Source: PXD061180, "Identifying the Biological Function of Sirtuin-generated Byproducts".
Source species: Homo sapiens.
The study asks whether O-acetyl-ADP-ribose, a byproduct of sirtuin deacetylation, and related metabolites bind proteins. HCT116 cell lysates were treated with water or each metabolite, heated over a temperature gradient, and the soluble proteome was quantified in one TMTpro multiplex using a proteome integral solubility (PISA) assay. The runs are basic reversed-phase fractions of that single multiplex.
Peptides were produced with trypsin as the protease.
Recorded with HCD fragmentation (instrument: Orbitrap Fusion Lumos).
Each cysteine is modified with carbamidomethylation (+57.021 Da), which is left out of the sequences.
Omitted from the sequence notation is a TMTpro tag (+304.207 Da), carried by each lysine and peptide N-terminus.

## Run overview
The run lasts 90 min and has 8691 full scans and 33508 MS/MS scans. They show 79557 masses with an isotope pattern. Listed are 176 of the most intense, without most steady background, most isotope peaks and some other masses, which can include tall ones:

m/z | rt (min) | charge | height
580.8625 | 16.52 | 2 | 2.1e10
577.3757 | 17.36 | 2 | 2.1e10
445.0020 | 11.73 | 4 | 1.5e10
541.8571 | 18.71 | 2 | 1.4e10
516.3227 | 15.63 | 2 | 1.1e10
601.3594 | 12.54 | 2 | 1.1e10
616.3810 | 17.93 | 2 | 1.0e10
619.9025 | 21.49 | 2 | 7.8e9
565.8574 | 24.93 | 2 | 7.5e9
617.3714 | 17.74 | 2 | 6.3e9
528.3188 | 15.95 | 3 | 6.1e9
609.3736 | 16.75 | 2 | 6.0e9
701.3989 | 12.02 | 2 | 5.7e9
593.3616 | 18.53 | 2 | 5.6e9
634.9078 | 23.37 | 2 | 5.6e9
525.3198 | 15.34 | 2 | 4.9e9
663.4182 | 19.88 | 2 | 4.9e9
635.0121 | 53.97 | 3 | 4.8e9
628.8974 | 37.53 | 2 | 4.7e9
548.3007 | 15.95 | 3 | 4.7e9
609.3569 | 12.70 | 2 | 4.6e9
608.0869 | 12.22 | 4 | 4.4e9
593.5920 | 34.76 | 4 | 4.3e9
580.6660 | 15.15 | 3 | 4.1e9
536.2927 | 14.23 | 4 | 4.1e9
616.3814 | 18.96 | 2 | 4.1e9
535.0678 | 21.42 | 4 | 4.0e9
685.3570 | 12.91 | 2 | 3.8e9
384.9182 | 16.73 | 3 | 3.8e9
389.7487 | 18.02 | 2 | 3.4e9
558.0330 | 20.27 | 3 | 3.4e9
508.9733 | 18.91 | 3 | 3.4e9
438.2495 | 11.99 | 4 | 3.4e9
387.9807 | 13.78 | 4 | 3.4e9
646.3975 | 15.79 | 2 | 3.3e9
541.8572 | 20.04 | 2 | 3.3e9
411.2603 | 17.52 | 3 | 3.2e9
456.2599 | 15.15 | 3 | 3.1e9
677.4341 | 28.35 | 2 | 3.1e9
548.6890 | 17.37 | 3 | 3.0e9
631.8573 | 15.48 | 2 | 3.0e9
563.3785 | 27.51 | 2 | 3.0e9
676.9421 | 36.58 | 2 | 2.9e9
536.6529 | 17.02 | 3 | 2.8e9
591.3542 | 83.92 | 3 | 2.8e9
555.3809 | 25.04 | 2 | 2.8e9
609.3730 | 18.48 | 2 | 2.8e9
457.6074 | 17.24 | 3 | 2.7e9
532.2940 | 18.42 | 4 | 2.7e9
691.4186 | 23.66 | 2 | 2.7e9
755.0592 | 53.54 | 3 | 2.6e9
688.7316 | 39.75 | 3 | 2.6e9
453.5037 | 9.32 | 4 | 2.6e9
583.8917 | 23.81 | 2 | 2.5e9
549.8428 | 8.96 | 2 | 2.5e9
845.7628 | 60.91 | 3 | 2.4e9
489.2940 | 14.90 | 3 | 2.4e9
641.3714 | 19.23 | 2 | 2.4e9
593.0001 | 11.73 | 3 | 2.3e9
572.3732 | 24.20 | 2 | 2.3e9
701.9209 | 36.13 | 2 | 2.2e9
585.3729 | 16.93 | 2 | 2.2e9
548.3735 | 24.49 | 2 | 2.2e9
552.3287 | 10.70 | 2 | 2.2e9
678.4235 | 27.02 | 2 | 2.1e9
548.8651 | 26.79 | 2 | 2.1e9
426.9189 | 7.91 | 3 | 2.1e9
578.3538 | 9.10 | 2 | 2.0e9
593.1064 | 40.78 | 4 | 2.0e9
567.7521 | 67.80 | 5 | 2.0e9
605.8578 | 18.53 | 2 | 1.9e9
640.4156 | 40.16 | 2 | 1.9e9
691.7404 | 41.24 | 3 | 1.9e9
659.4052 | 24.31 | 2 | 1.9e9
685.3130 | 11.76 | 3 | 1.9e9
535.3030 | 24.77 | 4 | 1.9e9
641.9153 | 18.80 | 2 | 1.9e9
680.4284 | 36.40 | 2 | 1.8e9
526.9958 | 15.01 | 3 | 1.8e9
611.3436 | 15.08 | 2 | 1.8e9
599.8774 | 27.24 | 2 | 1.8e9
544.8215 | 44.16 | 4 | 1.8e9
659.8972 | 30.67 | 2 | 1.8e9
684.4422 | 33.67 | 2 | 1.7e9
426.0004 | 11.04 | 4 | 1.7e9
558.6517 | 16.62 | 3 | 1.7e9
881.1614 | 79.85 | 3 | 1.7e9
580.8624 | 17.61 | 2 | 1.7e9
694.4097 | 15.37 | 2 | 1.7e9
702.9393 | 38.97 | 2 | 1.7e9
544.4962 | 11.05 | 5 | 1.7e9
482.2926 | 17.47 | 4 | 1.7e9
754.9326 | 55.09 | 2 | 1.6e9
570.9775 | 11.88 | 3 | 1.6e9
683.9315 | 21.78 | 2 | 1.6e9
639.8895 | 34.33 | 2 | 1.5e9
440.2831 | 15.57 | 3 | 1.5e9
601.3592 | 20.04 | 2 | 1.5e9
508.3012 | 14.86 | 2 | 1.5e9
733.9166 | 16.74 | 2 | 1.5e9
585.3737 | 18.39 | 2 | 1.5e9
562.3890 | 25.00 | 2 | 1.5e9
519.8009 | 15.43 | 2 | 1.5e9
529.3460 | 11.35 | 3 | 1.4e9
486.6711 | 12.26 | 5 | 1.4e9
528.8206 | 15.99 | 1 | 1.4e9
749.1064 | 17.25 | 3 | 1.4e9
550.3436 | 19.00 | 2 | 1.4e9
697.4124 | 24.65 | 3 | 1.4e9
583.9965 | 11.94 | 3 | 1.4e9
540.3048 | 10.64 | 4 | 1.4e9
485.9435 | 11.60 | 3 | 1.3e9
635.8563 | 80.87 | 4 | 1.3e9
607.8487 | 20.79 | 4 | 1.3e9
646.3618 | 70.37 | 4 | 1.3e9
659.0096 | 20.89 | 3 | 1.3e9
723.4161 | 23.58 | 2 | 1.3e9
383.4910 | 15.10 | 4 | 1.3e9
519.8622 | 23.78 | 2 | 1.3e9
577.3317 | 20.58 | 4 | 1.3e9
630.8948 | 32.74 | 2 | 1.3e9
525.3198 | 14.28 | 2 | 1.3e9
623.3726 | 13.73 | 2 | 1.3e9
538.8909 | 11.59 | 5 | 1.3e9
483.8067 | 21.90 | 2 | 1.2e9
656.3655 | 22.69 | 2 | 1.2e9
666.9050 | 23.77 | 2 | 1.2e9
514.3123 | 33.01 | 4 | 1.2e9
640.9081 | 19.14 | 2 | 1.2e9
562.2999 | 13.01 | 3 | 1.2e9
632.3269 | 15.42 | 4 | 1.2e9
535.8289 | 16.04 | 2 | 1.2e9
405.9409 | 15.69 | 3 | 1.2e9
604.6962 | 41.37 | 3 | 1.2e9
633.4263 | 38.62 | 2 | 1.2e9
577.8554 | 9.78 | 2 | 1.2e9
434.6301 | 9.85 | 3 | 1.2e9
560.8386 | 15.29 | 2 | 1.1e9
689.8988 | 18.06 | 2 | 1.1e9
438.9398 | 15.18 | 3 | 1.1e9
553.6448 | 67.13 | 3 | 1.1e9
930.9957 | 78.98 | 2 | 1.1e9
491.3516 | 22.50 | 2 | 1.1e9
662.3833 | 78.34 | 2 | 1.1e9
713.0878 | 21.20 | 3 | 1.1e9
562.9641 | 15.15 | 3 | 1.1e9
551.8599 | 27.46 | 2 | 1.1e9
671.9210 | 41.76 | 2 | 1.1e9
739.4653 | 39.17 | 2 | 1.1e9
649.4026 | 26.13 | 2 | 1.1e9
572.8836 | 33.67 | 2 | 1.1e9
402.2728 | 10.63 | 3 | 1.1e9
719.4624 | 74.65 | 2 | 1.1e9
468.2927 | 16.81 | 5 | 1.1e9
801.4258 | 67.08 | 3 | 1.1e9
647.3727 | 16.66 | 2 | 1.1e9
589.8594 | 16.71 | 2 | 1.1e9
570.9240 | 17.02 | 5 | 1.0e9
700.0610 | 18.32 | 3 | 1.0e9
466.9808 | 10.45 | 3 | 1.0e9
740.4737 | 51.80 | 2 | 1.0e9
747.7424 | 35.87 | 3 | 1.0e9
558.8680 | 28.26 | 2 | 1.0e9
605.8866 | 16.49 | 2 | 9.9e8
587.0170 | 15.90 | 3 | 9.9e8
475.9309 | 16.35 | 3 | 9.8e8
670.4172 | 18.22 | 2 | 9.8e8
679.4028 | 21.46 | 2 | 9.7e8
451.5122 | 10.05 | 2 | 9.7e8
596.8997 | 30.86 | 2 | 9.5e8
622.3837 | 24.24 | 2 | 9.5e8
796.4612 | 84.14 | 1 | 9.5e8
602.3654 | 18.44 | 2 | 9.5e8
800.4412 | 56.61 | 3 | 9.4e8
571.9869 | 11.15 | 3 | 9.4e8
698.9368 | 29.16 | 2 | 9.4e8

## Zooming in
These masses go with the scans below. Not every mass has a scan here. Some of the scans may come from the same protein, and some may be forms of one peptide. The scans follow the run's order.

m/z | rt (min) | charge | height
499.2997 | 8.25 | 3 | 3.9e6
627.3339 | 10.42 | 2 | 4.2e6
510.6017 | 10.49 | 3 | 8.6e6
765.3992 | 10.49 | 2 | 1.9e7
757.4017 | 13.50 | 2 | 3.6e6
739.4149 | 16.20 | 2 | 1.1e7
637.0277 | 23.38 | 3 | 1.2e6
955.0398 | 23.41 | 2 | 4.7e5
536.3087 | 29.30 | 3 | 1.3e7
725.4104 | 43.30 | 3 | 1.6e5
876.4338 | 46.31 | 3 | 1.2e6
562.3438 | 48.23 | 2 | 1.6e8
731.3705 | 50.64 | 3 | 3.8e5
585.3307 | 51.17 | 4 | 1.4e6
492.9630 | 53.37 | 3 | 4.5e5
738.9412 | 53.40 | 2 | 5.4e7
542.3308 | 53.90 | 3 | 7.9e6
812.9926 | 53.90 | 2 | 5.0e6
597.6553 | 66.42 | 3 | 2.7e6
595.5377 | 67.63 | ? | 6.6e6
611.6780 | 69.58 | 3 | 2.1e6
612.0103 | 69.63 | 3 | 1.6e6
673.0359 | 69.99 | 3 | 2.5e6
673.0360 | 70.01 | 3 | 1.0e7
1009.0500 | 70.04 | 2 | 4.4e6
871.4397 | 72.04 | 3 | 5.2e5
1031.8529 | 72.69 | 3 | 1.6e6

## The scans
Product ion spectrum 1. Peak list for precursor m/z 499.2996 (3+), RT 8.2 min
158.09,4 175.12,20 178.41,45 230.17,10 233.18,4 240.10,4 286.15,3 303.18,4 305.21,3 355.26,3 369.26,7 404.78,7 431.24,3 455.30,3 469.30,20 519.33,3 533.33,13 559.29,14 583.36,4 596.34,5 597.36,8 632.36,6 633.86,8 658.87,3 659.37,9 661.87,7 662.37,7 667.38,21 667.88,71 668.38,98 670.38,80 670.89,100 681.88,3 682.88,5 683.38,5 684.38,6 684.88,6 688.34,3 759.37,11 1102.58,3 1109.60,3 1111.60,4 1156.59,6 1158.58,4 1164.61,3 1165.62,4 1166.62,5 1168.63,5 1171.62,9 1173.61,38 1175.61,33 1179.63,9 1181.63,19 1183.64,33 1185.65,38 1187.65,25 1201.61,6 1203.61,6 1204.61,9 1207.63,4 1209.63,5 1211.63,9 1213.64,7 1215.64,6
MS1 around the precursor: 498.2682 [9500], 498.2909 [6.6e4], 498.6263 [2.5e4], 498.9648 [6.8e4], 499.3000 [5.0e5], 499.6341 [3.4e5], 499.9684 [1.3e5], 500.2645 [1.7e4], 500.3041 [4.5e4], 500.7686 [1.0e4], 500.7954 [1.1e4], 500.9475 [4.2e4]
Hits:
1. KAEQQQR (very likely, 90%)
Protein: AT-rich interactive domain-containing protein 1A (ARID1A, O14497)
Marked peaks:
y1	175.12
y2	303.18
y3	431.24
y4	559.29
y5	688.34
y6	759.37
b1 2+	369.26
b2 2+	404.78
b3 2+	469.30
b4 2+	533.33
b5 2+	597.36
y1-NH3	158.09
y2-NH3	286.15
cleaved tag	305.21

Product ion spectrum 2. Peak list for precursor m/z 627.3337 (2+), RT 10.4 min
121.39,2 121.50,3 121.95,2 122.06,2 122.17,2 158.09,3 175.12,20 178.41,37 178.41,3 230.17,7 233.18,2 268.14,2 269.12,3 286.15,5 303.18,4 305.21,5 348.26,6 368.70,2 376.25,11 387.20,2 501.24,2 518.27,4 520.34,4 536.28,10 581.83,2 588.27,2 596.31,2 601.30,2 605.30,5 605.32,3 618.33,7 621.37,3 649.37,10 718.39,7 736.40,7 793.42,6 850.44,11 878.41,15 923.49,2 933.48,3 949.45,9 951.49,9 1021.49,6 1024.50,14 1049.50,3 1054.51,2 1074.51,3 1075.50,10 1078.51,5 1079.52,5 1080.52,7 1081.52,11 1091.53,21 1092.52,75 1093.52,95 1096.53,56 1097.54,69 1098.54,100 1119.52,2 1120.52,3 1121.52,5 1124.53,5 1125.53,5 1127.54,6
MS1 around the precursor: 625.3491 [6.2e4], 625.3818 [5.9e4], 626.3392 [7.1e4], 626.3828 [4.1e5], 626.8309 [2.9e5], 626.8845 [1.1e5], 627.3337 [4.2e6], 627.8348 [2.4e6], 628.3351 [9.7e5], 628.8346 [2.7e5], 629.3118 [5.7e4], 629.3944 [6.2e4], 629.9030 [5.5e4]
Hits:
1. ACLSGGTQR (near certain, 99%)
Protein: Man(5)GlcNAc(2)-PP-dolichol translocation protein RFT1 (RFT1, Q96AA3)
Marked peaks:
y1	175.12
y2	303.18
y5	518.27
y6	605.30
y7	718.39
y8	878.41
b1	376.25
b2	536.28
b3	649.37
b4	736.40
b5	793.42
b6	850.44
b7	951.49
y1-NH3	158.09
y2-NH3	286.15
y3-NH3	387.20
y5-NH3	501.24
y6-NH3	588.27
b7-H2O	933.48
a1	348.26
a3	621.37
a7	923.49
p-H2O 2+	618.33
cleaved tag	305.21

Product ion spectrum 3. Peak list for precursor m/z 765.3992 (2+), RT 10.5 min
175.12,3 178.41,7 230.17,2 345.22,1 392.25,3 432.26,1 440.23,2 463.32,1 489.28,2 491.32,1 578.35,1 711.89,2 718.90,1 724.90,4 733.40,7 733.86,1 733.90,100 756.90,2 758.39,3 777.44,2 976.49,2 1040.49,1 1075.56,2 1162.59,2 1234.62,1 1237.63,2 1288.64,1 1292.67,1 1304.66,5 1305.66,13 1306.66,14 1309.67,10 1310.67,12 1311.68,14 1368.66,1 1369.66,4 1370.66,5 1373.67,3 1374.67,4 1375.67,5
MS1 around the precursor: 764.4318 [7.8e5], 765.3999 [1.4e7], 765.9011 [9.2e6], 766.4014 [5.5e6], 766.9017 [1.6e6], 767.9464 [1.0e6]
Hits:
1. SVSAQSSM[+15.9949]SGIR (very likely, 90%)
Protein: Diphosphoinositol polyphosphate phosphohydrolase 1 (NUDT3, O95989)
Marked peaks:
y1	175.12
y3	345.22
y4	432.26
b1	392.25
b2	491.32
b3	578.35
b5	777.44
a2	463.32
p-CH4SO 2+	733.40

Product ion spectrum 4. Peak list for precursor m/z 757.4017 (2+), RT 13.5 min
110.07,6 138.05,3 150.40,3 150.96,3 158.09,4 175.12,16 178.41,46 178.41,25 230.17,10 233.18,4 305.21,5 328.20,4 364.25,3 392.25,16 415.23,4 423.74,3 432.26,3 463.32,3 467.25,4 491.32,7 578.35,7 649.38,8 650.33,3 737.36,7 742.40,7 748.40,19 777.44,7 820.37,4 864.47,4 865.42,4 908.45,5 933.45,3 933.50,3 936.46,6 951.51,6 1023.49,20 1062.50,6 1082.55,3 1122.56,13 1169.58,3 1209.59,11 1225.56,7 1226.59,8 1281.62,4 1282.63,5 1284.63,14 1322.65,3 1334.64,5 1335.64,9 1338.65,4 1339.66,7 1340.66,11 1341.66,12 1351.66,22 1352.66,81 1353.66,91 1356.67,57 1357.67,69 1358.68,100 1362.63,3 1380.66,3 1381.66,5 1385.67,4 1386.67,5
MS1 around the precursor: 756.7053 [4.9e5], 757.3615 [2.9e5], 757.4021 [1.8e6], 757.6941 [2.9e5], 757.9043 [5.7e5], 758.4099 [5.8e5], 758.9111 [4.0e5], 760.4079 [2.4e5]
Relative to scan 3, the neutral mass is about 15.99 Da lighter. Shared peaks include scan 3's b1, b2, b3, b5, y1 and y4.
Hits:
1. SVSAQSSMSGIR (near certain, 99%)
Protein: Diphosphoinositol polyphosphate phosphohydrolase 1 (NUDT3, O95989)
Marked peaks:
y1	175.12
y4	432.26
y6	650.33
y7	737.36
y8	865.42
y9	936.46
y10	1023.49
y11	1122.56
b1	392.25
b2	491.32
b3	578.35
b4	649.38
b5	777.44
b6	864.47
b7	951.51
b8	1082.55
b9	1169.58
b10	1226.59
y1-NH3	158.09
y3-NH3	328.20
y4-NH3	415.23
b7-H2O	933.50
a1	364.25
a2	463.32
p-H2O 2+	748.40
cleaved tag	305.21

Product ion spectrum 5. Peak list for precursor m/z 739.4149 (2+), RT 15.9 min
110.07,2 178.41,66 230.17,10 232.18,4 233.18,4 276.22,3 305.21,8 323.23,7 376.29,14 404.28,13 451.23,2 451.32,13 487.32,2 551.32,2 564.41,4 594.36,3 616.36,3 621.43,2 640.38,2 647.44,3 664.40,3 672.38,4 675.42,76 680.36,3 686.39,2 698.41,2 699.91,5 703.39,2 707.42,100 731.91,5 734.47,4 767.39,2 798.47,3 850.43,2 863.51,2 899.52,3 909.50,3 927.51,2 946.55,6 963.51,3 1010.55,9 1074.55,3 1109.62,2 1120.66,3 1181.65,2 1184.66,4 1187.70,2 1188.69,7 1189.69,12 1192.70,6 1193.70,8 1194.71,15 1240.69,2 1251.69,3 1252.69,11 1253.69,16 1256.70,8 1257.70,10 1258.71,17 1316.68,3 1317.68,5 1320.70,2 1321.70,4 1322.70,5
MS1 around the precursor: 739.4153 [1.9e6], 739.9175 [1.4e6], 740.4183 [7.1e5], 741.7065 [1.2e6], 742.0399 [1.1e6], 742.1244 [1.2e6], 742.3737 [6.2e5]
Hits:
1. VM[+15.9949]ESM[+15.9949]LK (very likely, 90%)
Protein: Retinoblastoma-associated protein (RB1, P06400)
Marked peaks:
y1	451.32
y2	564.41
y4	798.47
y5	927.51
y6	1074.55
b1	404.28
b2	551.32
b3	680.36
b4	767.39
y3-CH4SO	647.44
y4-CH4SO	734.47
y5-CH4SO	863.51
y5-H2O	909.50
y6-CH4SO	1010.55
b2-CH4SO	487.32
b3-CH4SO	616.36
b4-CH4SO	703.39
b5-CH4SO	850.43
b6-CH4SO	963.51
a1	376.29
p-CH4SO 2+	707.42
cleaved tag	305.21

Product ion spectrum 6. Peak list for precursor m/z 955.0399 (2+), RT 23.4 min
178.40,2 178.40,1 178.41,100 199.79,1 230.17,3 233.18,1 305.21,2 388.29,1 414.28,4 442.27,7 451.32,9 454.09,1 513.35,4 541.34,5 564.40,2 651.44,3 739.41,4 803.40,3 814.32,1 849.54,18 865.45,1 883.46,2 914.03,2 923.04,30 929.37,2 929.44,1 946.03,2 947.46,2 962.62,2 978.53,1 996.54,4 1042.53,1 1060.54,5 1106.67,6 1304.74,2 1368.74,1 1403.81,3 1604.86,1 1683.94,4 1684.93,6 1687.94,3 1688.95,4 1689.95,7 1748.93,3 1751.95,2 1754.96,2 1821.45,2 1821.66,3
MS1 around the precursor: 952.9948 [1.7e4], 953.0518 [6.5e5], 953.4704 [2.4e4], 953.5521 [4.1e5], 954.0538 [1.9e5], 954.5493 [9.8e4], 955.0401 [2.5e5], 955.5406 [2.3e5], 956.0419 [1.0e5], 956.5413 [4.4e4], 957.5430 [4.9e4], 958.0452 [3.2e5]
Hits:
1. HVM[+15.9949]DGSLPTSLK (near certain, 99%)
Protein: E3 ubiquitin-protein ligase HUWE1 (HUWE1, Q7Z6Z7)
Marked peaks:
y1	451.32
y2	564.40
y3	651.44
y5	849.54
y6	962.62
y8	1106.67
y10	1368.74
b1	442.27
b2	541.34
b4	803.40
b6	947.46
b7	1060.54
y10-CH4SO	1304.74
y11-CH4SO	1403.81
b4-CH4SO	739.41
b6-CH4SO	883.46
b6-H2O	929.44
b7-CH4SO	996.54
b7-H2O	1042.53
a1	414.28
a2	513.35
p-CH4SO 2+	923.04
p-H2O 2+	946.03
cleaved tag	305.21

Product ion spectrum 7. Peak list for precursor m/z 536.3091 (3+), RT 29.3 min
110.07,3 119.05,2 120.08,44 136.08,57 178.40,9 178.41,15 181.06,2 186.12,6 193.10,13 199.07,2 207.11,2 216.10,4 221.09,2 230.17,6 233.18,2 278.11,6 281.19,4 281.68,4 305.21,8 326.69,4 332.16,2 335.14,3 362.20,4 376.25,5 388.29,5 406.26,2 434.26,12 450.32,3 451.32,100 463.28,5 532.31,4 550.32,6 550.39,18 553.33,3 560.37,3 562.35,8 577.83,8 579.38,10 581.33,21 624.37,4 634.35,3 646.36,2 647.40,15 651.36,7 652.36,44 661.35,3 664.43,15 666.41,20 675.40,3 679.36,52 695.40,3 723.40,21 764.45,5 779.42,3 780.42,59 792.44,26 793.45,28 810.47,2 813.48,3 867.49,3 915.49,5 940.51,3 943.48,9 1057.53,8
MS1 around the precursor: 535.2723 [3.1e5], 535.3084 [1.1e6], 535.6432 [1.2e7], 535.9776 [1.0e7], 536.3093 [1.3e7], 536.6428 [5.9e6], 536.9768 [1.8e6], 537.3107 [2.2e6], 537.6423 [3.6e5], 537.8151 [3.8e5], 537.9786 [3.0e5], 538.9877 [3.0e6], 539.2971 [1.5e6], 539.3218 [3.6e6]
Hits:
1. EFAAGYNVK (near certain, 99%)
Protein: Phospholipid hydroperoxide glutathione peroxidase GPX4 (GPX4, P36969)
Marked peaks:
y1	451.32
y2	550.39
y3	664.43
b1	434.26
b2	581.33
b3	652.36
b4	723.40
b5	780.42
b6	943.48
b7	1057.53
y3-NH3	647.40
y4-NH3	810.47
y5-NH3	867.49
b3-H2O	634.35
a1	406.26
a2	553.33
a3	624.37
a4	695.40
a6	915.49
GY-CO internal	193.10
GY internal	221.09
YN internal	278.11
GYN internal	335.14
Imm-F	120.08
Imm-Y	136.08
cleaved tag	305.21

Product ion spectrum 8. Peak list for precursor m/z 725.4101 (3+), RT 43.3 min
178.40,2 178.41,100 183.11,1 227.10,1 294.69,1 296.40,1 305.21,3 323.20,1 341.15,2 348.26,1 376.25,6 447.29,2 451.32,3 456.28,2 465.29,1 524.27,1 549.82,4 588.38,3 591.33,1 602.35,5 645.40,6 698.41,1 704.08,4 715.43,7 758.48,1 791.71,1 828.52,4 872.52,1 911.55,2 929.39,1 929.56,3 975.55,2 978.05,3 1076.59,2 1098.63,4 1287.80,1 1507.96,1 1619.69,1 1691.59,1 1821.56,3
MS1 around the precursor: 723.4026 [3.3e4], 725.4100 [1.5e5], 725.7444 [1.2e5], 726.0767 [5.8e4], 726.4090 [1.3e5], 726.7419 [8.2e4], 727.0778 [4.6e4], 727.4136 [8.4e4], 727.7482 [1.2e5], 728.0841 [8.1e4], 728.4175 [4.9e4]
Hits:
1. APEIITM[+15.9949]PENLGHK (near certain, 99%)
Protein: Oxysterol-binding protein 1 (OSBP, P22059)
Marked peaks:
y1	451.32
y2	588.38
y2 2+	294.69
y3	645.40
y3 2+	323.20
y4	758.48
y5	872.52
y7	1098.63
y7 2+	549.82
b1	376.25
b3	602.35
b4	715.43
b5	828.52
b6	929.56
b7	1076.59
b6-H2O	911.55
a1	348.26
p-CH4SO 3+	704.08
PEN internal	341.15
cleaved tag	305.21

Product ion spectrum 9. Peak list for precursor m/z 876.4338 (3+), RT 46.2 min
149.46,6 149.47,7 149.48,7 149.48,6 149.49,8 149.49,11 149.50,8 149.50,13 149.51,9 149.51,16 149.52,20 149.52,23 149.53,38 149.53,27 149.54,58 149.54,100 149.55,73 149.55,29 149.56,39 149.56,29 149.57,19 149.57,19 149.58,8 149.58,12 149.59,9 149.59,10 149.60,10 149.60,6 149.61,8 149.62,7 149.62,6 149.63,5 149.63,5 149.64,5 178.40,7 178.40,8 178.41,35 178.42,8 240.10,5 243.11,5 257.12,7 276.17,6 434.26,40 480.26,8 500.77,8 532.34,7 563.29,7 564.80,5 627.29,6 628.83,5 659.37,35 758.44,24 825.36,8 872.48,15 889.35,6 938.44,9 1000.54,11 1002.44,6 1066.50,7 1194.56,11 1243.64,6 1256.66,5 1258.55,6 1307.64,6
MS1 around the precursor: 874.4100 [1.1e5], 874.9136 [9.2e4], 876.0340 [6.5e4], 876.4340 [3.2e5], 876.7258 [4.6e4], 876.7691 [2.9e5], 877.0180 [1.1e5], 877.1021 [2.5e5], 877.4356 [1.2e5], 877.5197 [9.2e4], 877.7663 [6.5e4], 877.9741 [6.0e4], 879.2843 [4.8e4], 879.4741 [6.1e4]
Hits:
1. EPQVNQQQLQQLM[+15.9949]DM[+15.9949]GFTR (near certain, 99%)
Protein: E3 ubiquitin-protein ligase HUWE1 (HUWE1, Q7Z6Z7)
Marked peaks:
y2	276.17
y4	480.26
y5	627.29
y7	889.35
y8	1002.44
y10	1258.55
b1	434.26
b3	659.37
b4	758.44
b5	872.48
b6	1000.54
b8	1256.66
y5-CH4SO	563.29
y7-CH4SO	825.36
y8-CH4SO	938.44
y9-CH4SO	1066.50
y10-CH4SO	1194.56
y11-CH4SO	1307.64

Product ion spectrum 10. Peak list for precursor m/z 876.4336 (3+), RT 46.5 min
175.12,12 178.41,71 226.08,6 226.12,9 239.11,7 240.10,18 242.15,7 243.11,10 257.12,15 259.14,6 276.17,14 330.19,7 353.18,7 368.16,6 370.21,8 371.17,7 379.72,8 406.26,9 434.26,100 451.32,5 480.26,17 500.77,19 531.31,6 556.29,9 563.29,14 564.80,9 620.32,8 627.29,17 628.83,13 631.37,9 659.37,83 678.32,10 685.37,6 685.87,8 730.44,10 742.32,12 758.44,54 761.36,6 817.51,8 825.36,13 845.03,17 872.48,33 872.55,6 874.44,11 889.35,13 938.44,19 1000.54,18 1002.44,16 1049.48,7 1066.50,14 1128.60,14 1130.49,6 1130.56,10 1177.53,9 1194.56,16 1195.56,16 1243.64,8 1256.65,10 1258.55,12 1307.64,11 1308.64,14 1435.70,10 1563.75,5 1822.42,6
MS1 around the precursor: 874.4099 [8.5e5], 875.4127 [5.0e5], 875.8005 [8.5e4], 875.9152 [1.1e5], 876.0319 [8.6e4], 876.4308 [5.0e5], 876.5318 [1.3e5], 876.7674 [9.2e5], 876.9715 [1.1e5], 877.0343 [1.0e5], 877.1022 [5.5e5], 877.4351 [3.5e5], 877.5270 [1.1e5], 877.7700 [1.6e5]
Same precursor as scan 9 and at about the same time. Recurring here: scan 9's b6, b8, y2, y4, y5, y7, y8 and y10.
Hits:
1. EPQVNQQQLQQLM[+15.9949]DM[+15.9949]GFTR (near certain, 99%)
Protein: E3 ubiquitin-protein ligase HUWE1 (HUWE1, Q7Z6Z7)
Marked peaks:
y1	175.12
y2	276.17
y4	480.26
y5	627.29
y6	742.32
y7	889.35
y8	1002.44
y9	1130.49
y10	1258.55
b1	434.26
b2	531.31
b3	659.37
b4	758.44
b5	872.48
b6	1000.54
b7	1128.60
b8	1256.65
y2-NH3	259.14
y5-CH4SO	563.29
y6-CH4SO	678.32
y7-CH4SO	825.36
y8-CH4SO	938.44
y9-CH4SO	1066.50
y10-CH4SO	1194.56
y11-CH4SO	1307.64
y12-CH4SO	1435.70
y13-CH4SO	1563.75
a1	406.26
a3	631.37
a4	730.44
PQ internal	226.12
QL internal	242.15
NQ internal	243.11
QQ internal	257.12
QQL internal	370.21
NQQ internal	371.17
y10-CH4SO iso1	1195.56
y11-CH4SO iso1	1308.64

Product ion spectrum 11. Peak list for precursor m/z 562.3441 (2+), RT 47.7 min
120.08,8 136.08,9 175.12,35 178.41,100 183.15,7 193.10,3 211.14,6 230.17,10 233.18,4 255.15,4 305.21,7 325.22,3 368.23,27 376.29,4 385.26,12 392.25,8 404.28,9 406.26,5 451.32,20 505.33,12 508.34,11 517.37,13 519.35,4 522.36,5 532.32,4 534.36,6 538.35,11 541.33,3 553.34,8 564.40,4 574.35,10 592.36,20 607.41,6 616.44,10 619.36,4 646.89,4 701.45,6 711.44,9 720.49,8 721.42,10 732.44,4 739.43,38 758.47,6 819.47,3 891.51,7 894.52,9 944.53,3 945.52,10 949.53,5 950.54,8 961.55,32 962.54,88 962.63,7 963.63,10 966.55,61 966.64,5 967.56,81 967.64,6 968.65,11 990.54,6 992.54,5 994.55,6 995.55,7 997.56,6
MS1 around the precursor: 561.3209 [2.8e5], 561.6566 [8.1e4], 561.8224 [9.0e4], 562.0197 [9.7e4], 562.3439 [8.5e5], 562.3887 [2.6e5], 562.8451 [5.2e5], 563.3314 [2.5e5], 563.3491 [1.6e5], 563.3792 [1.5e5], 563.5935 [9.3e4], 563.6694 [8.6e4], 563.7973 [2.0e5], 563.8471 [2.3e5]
Hits: none found

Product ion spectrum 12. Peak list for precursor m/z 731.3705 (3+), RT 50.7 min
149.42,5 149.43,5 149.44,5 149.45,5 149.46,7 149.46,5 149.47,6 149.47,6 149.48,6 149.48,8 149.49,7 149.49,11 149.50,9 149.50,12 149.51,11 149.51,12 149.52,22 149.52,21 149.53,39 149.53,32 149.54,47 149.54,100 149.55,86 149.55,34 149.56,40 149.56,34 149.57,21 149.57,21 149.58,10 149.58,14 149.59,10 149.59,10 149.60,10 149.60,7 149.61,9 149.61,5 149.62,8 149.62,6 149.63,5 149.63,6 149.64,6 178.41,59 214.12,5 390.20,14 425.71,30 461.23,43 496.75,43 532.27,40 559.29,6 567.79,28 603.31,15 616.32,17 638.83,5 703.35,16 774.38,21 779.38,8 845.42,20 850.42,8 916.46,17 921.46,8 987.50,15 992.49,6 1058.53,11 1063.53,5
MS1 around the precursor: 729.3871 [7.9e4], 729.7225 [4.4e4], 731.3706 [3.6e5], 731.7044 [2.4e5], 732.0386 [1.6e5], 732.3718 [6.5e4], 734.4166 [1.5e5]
Hits:
1. CWGAAAAAAAAAAASGGAQQR (very likely, 90%)
Protein: AT-rich interactive domain-containing protein 1A (ARID1A, O14497)
Marked peaks:
y5	559.29
y6	616.32
y7	703.35
y8	774.38
y9	845.42
y10	916.46
y11	987.50
y12	1058.53
b4	779.38
b5	850.42
b6	921.46
b7	992.49
b8	1063.53

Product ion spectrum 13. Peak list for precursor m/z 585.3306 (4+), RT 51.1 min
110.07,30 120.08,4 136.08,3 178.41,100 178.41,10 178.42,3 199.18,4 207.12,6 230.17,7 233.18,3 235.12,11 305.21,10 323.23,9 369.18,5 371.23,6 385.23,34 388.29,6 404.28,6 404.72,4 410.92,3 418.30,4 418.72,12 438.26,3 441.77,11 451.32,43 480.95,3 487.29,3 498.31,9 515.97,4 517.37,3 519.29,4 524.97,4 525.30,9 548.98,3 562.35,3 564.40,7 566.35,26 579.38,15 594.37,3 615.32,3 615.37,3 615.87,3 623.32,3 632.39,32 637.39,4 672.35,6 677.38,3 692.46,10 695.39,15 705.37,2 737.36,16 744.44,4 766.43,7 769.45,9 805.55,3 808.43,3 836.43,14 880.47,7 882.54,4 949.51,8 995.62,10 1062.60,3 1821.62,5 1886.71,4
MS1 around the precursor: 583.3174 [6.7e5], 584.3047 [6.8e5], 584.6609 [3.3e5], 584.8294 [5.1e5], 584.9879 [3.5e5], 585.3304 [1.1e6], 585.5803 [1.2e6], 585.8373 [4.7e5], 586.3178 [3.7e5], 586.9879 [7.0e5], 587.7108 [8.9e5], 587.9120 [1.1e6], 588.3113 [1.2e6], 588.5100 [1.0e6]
Hits:
1. VLDHLLPHTQNAEDK (near certain, 99%)
Protein: E3 ubiquitin-protein ligase HUWE1 (HUWE1, Q7Z6Z7)
Marked peaks:
y1	451.32
y2	566.35
y3	695.39
y4	766.43
y5	880.47
y9 2+	672.35
b1	404.28
b2	517.37
b3	632.39
b4	769.45
b4 2+	385.23
b5	882.54
b5 2+	441.77
b6	995.62
b6 2+	498.31
b8 2+	615.37
b11 3+	524.97
y3-H2O	677.38
PH-CO internal	207.12
PH internal	235.12
Imm-H	110.07
cleaved tag	305.21
b8 2+ iso1	615.87

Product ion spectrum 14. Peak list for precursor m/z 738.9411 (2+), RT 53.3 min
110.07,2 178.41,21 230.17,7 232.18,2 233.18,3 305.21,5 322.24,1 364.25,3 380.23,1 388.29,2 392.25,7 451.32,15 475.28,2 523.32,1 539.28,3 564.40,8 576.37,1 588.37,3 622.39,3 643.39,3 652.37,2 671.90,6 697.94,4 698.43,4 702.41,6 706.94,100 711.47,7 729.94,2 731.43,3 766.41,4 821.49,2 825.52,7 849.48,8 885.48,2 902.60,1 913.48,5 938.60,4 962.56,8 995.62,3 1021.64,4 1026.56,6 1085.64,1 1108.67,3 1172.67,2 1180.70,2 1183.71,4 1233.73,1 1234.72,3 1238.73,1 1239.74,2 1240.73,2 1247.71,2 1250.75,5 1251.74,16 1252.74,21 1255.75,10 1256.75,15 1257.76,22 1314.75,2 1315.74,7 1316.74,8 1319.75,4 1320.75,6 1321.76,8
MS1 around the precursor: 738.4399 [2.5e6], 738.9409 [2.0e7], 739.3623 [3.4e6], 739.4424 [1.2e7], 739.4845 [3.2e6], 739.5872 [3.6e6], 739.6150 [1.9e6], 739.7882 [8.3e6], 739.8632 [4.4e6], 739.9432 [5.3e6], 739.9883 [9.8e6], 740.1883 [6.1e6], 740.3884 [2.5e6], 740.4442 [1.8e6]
Hits:
1. SM[+15.9949]LNFLK (near certain, 99%)
Protein: E3 ubiquitin-protein ligase HUWE1 (HUWE1, Q7Z6Z7)
Marked peaks:
y1	451.32
y2	564.40
y3	711.47
y4	825.52
y5	938.60
y6	1085.64
b1	392.25
b2	539.28
b3	652.37
b4	766.41
b5	913.48
b6	1026.56
y6-CH4SO	1021.64
b2-CH4SO	475.28
b3-CH4SO	588.37
b4-CH4SO	702.41
b5-CH4SO	849.48
b6-CH4SO	962.56
a1	364.25
a5	885.48
p-CH4SO 2+	706.94
p-H2O 2+	729.94
cleaved tag	305.21

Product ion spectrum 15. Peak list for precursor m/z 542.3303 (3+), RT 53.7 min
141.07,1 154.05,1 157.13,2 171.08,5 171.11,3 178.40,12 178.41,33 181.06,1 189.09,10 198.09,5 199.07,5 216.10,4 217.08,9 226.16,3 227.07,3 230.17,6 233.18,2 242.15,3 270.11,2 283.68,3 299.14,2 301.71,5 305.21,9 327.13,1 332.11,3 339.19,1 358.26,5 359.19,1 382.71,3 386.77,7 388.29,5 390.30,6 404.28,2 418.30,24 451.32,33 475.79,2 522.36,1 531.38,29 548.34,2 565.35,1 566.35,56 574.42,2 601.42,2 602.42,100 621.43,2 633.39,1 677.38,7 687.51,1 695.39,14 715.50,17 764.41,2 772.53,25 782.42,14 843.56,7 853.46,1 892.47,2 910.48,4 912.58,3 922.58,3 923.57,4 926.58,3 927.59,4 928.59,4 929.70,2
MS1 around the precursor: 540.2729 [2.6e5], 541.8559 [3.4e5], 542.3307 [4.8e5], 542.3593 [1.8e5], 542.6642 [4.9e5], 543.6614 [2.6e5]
Hits:
1. ILAIGASEDK (near certain, 99%)
Protein: Dihydrolipoyllysine-residue acetyltransferase component of pyruvate dehydrogenase complex, mitochondrial (DLAT, P10515)
Marked peaks:
y1	451.32
y1 2+	226.16
y2	566.35
y2 2+	283.68
y3	695.39
y4	782.42
y5	853.46
y6	910.48
b1	418.30
b2	531.38
b3	602.42
b4	715.50
b5	772.53
b6	843.56
y2-H2O	548.34
y3-H2O	677.38
y3-H2O 2+	339.19
y4-H2O	764.41
y4-H2O 2+	382.71
y6-H2O	892.47
b7-H2O	912.58
a1	390.30
a3	574.42
a4	687.51
IG internal	171.11
SE-CO internal	189.09
GAS-H2O internal	198.09
SE-H2O internal	199.07
GAS internal	216.10
SE internal	217.08
AIG internal	242.15
SED internal	332.11
cleaved tag	305.21

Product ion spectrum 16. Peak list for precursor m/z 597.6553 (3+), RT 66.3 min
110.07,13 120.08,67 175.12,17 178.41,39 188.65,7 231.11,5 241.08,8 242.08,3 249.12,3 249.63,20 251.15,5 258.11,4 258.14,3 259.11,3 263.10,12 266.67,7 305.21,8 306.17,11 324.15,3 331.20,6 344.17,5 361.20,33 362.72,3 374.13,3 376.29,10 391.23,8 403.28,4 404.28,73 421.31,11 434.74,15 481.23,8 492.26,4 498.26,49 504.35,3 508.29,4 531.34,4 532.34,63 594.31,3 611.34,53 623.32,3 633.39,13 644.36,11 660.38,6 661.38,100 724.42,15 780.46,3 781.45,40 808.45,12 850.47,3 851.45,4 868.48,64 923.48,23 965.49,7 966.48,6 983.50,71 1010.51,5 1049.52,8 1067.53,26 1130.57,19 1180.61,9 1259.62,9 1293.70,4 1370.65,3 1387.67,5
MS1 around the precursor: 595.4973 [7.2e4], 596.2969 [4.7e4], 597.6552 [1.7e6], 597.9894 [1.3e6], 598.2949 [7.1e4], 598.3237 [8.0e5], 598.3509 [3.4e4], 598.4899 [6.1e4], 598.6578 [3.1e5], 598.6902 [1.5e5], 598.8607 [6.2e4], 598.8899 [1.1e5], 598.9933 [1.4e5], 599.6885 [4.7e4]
Hits:
1. VQEFDSGLLHWR (near certain, 99%)
Protein: AT-rich interactive domain-containing protein 1A (ARID1A, O14497)
Marked peaks:
y1	175.12
y2	361.20
y3	498.26
y3 2+	249.63
y4	611.34
y4 2+	306.17
y5	724.42
y5 2+	362.72
y6	781.45
y6 2+	391.23
y7	868.48
y7 2+	434.74
y8	983.50
y8 2+	492.26
y9	1130.57
y10	1259.62
y11	1387.67
b1	404.28
b2	532.34
b3	661.38
b4	808.45
b5	923.48
b6	1010.51
b7	1067.53
b8	1180.61
b9	1293.70
y2-NH3	344.17
y3-NH3	481.23
y4-NH3	594.31
y7-H2O	850.47
y7-NH3	851.45
y8-H2O	965.49
y8-NH3	966.48
y11-NH3	1370.65
b3-NH3	644.36
b7-H2O	1049.52
a1	376.29
a2	504.35
a3	633.39
a4	780.46
LH internal	251.15
QE internal	258.11
SGL internal	258.14
FD internal	263.10
HW internal	324.15
Imm-H	110.07
Imm-F	120.08
cleaved tag	305.21

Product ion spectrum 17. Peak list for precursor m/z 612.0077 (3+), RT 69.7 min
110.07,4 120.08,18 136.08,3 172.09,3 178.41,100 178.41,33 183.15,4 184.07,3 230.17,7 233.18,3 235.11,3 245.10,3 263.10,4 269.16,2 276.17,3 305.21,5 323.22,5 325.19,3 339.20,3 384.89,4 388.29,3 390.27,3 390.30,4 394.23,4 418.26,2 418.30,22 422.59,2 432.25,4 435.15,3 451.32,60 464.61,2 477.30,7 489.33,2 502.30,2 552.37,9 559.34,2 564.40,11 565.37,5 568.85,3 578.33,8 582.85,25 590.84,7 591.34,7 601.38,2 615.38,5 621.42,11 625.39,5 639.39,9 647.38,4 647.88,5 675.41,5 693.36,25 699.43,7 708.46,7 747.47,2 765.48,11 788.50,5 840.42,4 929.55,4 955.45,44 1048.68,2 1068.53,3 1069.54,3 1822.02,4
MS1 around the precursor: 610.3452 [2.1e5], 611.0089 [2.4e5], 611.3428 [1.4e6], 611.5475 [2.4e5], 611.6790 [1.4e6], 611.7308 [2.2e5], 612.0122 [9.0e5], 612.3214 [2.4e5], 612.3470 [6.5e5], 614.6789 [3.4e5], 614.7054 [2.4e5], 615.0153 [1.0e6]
Hits:
1. ICDFDLGSGIK with an M+1 precursor (near certain, 99%)
Protein: MAP kinase-interacting serine/threonine-protein kinase 2 (MKNK2, Q9HBH9)
Marked peaks:
y1	451.32
y2	564.40
y3	621.42
y4	708.46
y5	765.48
b1	418.30
b2	578.33
b3	693.36
b4	840.42
b5	955.45
b6	1068.53
y5-H2O	747.47
a1	390.30
Imm-F	120.08
cleaved tag	305.21
b6 iso1	1069.54

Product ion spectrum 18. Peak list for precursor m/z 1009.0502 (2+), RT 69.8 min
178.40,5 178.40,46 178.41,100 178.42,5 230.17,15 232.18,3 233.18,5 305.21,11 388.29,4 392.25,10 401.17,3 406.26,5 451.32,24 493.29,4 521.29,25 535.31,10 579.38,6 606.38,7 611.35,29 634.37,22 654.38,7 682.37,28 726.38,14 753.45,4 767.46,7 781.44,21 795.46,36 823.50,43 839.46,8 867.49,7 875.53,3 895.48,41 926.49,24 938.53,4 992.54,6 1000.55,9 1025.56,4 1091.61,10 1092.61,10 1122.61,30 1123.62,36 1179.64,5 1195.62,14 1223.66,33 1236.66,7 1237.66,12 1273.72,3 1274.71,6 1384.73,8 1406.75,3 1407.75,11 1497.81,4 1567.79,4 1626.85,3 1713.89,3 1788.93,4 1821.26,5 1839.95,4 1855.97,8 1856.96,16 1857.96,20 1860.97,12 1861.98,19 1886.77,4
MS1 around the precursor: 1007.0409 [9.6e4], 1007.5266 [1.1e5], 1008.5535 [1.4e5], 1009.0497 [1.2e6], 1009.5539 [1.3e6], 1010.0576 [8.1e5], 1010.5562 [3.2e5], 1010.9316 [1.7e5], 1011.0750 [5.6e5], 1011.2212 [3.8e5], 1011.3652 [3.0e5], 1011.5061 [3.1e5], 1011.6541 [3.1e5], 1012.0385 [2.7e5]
Hits:
1. SELFNPVSLDCK (near certain, 99%)
Protein: DNA-directed RNA polymerase II subunit GRINL1A (POLR2M, P0CAP2)
Marked peaks:
y1	451.32
y2	611.35
y3	726.38
y4	839.46
y5	926.49
y6	1025.56
y7	1122.61
y8	1236.66
b1	392.25
b2	521.29
b3	634.37
b4	781.44
b5	895.48
b6	992.54
b7	1091.61
b10	1406.75
b9-H2O	1273.72
a2	493.29
a3	606.38
a4	753.45
a5	867.49
cleaved tag	305.21
b7 iso1	1092.61
y7 iso1	1123.62
Likely interfering peptide: TEFIPSTDPFQK/2 at m/z 1009.56, with b2 535.31, y2 579.38, b3 682.37, b4 795.46, y4 823.50, y5 938.53, b8 1195.62, y8 1223.66, b11 1567.79

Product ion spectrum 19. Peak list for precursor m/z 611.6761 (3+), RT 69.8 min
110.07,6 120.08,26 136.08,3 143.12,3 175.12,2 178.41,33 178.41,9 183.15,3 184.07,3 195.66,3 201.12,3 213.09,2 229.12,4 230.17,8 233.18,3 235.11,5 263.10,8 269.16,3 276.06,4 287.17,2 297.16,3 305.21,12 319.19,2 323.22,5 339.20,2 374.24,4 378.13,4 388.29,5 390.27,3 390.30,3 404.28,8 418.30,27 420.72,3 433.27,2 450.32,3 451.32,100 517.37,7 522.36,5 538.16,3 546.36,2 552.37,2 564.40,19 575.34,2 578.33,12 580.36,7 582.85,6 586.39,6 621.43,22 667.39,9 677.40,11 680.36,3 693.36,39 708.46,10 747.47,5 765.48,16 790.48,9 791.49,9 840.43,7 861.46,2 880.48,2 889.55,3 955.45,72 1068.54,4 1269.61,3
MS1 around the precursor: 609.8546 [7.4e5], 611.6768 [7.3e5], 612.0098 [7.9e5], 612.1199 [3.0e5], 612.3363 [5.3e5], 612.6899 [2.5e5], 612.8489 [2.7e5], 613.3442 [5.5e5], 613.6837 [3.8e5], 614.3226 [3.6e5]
Hits:
1. ICDFDLGSGIK (near certain, 99%)
Protein: MAP kinase-interacting serine/threonine-protein kinase 2 (MKNK2, Q9HBH9)
Marked peaks:
y1	451.32
y2	564.40
y3	621.43
y4	708.46
y5	765.48
b1	418.30
b2	578.33
b3	693.36
b4	840.43
b5	955.45
b6	1068.54
b9	1269.61
y5-H2O	747.47
y5-H2O 2+	374.24
a1	390.30
DL-CO internal	201.12
DL internal	229.12
DF-CO internal	235.11
DF internal	263.10
CD internal	276.06
DFD internal	378.13
CDFD internal	538.16
Imm-F	120.08
cleaved tag	305.21

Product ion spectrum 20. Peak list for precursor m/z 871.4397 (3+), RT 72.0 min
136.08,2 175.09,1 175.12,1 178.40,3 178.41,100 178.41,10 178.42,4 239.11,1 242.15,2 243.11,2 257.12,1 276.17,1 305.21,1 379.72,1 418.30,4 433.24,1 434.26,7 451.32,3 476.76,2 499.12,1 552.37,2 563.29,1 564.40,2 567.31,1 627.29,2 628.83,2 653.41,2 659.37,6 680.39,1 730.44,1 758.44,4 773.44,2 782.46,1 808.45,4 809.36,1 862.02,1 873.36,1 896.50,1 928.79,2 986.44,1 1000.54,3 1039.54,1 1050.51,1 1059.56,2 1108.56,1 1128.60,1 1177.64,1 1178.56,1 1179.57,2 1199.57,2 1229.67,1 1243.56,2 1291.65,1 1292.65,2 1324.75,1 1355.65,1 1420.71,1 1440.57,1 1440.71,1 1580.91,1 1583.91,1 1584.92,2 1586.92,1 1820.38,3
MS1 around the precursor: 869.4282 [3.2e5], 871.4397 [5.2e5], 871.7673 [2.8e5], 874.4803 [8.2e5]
Hits:
1. EPQVNQQQLQQLMDM[+15.9949]GFTR with an M+1 precursor (very likely, 85%)
2. something else (long shot, 15%)
Protein: E3 ubiquitin-protein ligase HUWE1 (HUWE1, Q7Z6Z7)
Marked peaks:
y1	175.12
y2	276.17
y5	627.29
y7	873.36
y8	986.44
y11	1355.65
b1	434.26
b3	659.37
b4	758.44
b6	1000.54
b7	1128.60
y5-CH4SO	563.29
y7-CH4SO	809.36
y9-CH4SO	1050.51
y10-CH4SO	1178.56
y11-CH4SO	1291.65
a4	730.44
cleaved tag	305.21
y10-CH4SO iso1	1179.57
y11-CH4SO iso1	1292.65

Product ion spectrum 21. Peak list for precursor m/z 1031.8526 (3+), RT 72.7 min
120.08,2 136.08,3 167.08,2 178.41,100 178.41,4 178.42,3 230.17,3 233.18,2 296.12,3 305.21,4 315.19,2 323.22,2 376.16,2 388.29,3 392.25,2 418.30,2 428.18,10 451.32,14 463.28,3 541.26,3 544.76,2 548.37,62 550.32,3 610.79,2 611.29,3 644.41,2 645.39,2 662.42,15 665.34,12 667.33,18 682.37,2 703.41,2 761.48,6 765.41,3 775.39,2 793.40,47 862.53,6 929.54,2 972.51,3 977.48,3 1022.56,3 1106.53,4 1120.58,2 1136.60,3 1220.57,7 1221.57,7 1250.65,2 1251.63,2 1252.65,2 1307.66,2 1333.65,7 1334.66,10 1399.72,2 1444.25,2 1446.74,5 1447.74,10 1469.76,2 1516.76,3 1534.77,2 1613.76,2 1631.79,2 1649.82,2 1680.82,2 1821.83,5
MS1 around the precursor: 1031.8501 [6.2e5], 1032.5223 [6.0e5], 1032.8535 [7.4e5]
Hits:
1. SASDQPSENLISYFNNCTVNPK (near certain, 99%)
Protein: Retinoblastoma-associated protein (RB1, P06400)
Marked peaks:
y1	451.32
y2	548.37
y3	662.42
y4	761.48
y5	862.53
y6	1022.56
y7	1136.60
y8	1250.65
b1	392.25
b2	463.28
b3	550.32
b4	665.34
b5	793.40
b7	977.48
b8	1106.53
b9	1220.57
b10	1333.65
b11	1446.74
y3-H2O	644.41
y3-NH3	645.39
b5-H2O	775.39
a5	765.41
FNN internal	376.16
SDQP internal	428.18
PSENL internal	541.26
Imm-F	120.08
Imm-Y	136.08
cleaved tag	305.21
b9 iso1	1221.57
b10 iso1	1334.66

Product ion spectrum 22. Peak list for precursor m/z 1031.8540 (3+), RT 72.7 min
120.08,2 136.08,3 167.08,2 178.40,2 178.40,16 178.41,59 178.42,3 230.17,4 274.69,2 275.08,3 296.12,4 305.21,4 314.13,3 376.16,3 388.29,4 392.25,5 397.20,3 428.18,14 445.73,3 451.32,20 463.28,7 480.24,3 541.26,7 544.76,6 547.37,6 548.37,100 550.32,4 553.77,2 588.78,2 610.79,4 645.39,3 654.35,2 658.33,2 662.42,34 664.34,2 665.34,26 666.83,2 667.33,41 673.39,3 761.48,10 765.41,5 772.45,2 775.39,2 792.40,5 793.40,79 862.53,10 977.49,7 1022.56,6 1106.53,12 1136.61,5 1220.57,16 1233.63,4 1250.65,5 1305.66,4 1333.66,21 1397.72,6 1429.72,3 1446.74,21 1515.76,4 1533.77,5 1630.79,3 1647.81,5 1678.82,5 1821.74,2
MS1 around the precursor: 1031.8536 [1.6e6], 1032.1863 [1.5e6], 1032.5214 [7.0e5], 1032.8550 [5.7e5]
Same precursor as scan 21 and at about the same time. Shared peaks include that scan's y1, y2, y3, y4, y5, y6, y7 and y8.
Hits:
1. SASDQPSENLISYFNNCTVNPK (near certain, 99%)
Protein: Retinoblastoma-associated protein (RB1, P06400)
Marked peaks:
y1	451.32
y2	548.37
y2 2+	274.69
y3	662.42
y4	761.48
y5	862.53
y6	1022.56
y7	1136.61
y8	1250.65
y9	1397.72
y11	1647.81
b1	392.25
b2	463.28
b3	550.32
b4	665.34
b5	793.40
b7	977.49
b8	1106.53
b9	1220.57
b10	1333.66
b11	1446.74
b12	1533.77
y3-NH3	645.39
y8-NH3	1233.63
y11-NH3	1630.79
b5-H2O	775.39
b11-NH3	1429.72
b12-H2O	1515.76
b13-H2O	1678.82
a5	765.41
a10	1305.66
NC internal	275.08
PSE-H2O internal	296.12
PSE internal	314.13
FNN internal	376.16
SDQP internal	428.18
PSENL internal	541.26
PSENLI internal	654.35
Imm-F	120.08
Imm-Y	136.08
cleaved tag	305.21

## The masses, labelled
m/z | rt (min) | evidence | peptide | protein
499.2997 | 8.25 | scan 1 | KAEQQQR | ARID1A
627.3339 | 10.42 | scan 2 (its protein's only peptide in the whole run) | ACLSGGTQR | RFT1 (rests on one peptide)
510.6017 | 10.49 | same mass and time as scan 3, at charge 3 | SVSAQSSM[+15.9949]SGIR | NUDT3
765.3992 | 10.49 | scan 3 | SVSAQSSM[+15.9949]SGIR | NUDT3
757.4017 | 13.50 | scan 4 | SVSAQSSMSGIR | NUDT3
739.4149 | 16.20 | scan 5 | VM[+15.9949]ESM[+15.9949]LK | RB1
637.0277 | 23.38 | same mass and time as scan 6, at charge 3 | HVM[+15.9949]DGSLPTSLK | HUWE1
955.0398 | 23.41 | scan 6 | HVM[+15.9949]DGSLPTSLK | HUWE1
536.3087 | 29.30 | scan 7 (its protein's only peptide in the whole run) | EFAAGYNVK | GPX4 (rests on one peptide)
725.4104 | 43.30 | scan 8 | APEIITM[+15.9949]PENLGHK | OSBP
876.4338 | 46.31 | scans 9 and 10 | EPQVNQQQLQQLM[+15.9949]DM[+15.9949]GFTR | HUWE1
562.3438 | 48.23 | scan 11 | unlabelled | -
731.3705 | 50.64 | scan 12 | CWGAAAAAAAAAAASGGAQQR | ARID1A
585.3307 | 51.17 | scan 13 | VLDHLLPHTQNAEDK | HUWE1
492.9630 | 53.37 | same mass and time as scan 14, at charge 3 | SM[+15.9949]LNFLK | HUWE1
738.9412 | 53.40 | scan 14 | SM[+15.9949]LNFLK | HUWE1
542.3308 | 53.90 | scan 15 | ILAIGASEDK | DLAT
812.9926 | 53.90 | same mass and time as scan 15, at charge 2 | ILAIGASEDK | DLAT
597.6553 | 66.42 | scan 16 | VQEFDSGLLHWR | ARID1A
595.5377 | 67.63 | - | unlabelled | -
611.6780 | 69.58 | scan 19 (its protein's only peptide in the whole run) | ICDFDLGSGIK | MKNK2 (rests on one peptide)
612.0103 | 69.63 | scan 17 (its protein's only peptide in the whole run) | ICDFDLGSGIK with an M+1 precursor | MKNK2 (rests on one peptide)
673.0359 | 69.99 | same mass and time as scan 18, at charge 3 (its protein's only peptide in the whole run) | SELFNPVSLDCK | POLR2M (rests on one peptide)
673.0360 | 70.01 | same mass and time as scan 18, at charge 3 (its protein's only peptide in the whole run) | SELFNPVSLDCK | POLR2M (rests on one peptide)
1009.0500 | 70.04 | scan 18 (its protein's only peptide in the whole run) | SELFNPVSLDCK | POLR2M (rests on one peptide)
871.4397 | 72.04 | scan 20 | EPQVNQQQLQQLMDM[+15.9949]GFTR with an M+1 precursor | HUWE1
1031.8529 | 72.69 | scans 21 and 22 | SASDQPSENLISYFNNCTVNPK | RB1

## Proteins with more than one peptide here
- Scans 1, 12 and 16: 3 peptides of AT-rich interactive domain-containing protein 1A (ARID1A, O14497). These scans cover residues 26-32, 336-356 and 1834-1845 of its 2285 residues.
- Scans 5, 21 and 22: 2 peptides of Retinoblastoma-associated protein (RB1, P06400). These scans cover residues 391-412 and 456-462 of its 928 residues.
- Scans 6, 9, 10, 13, 14 and 20: 4 peptides of E3 ubiquitin-protein ligase HUWE1 (HUWE1, Q7Z6Z7). These scans cover residues 510-516, 530-541, 1314-1332 and 2112-2126 of its 4374 residues.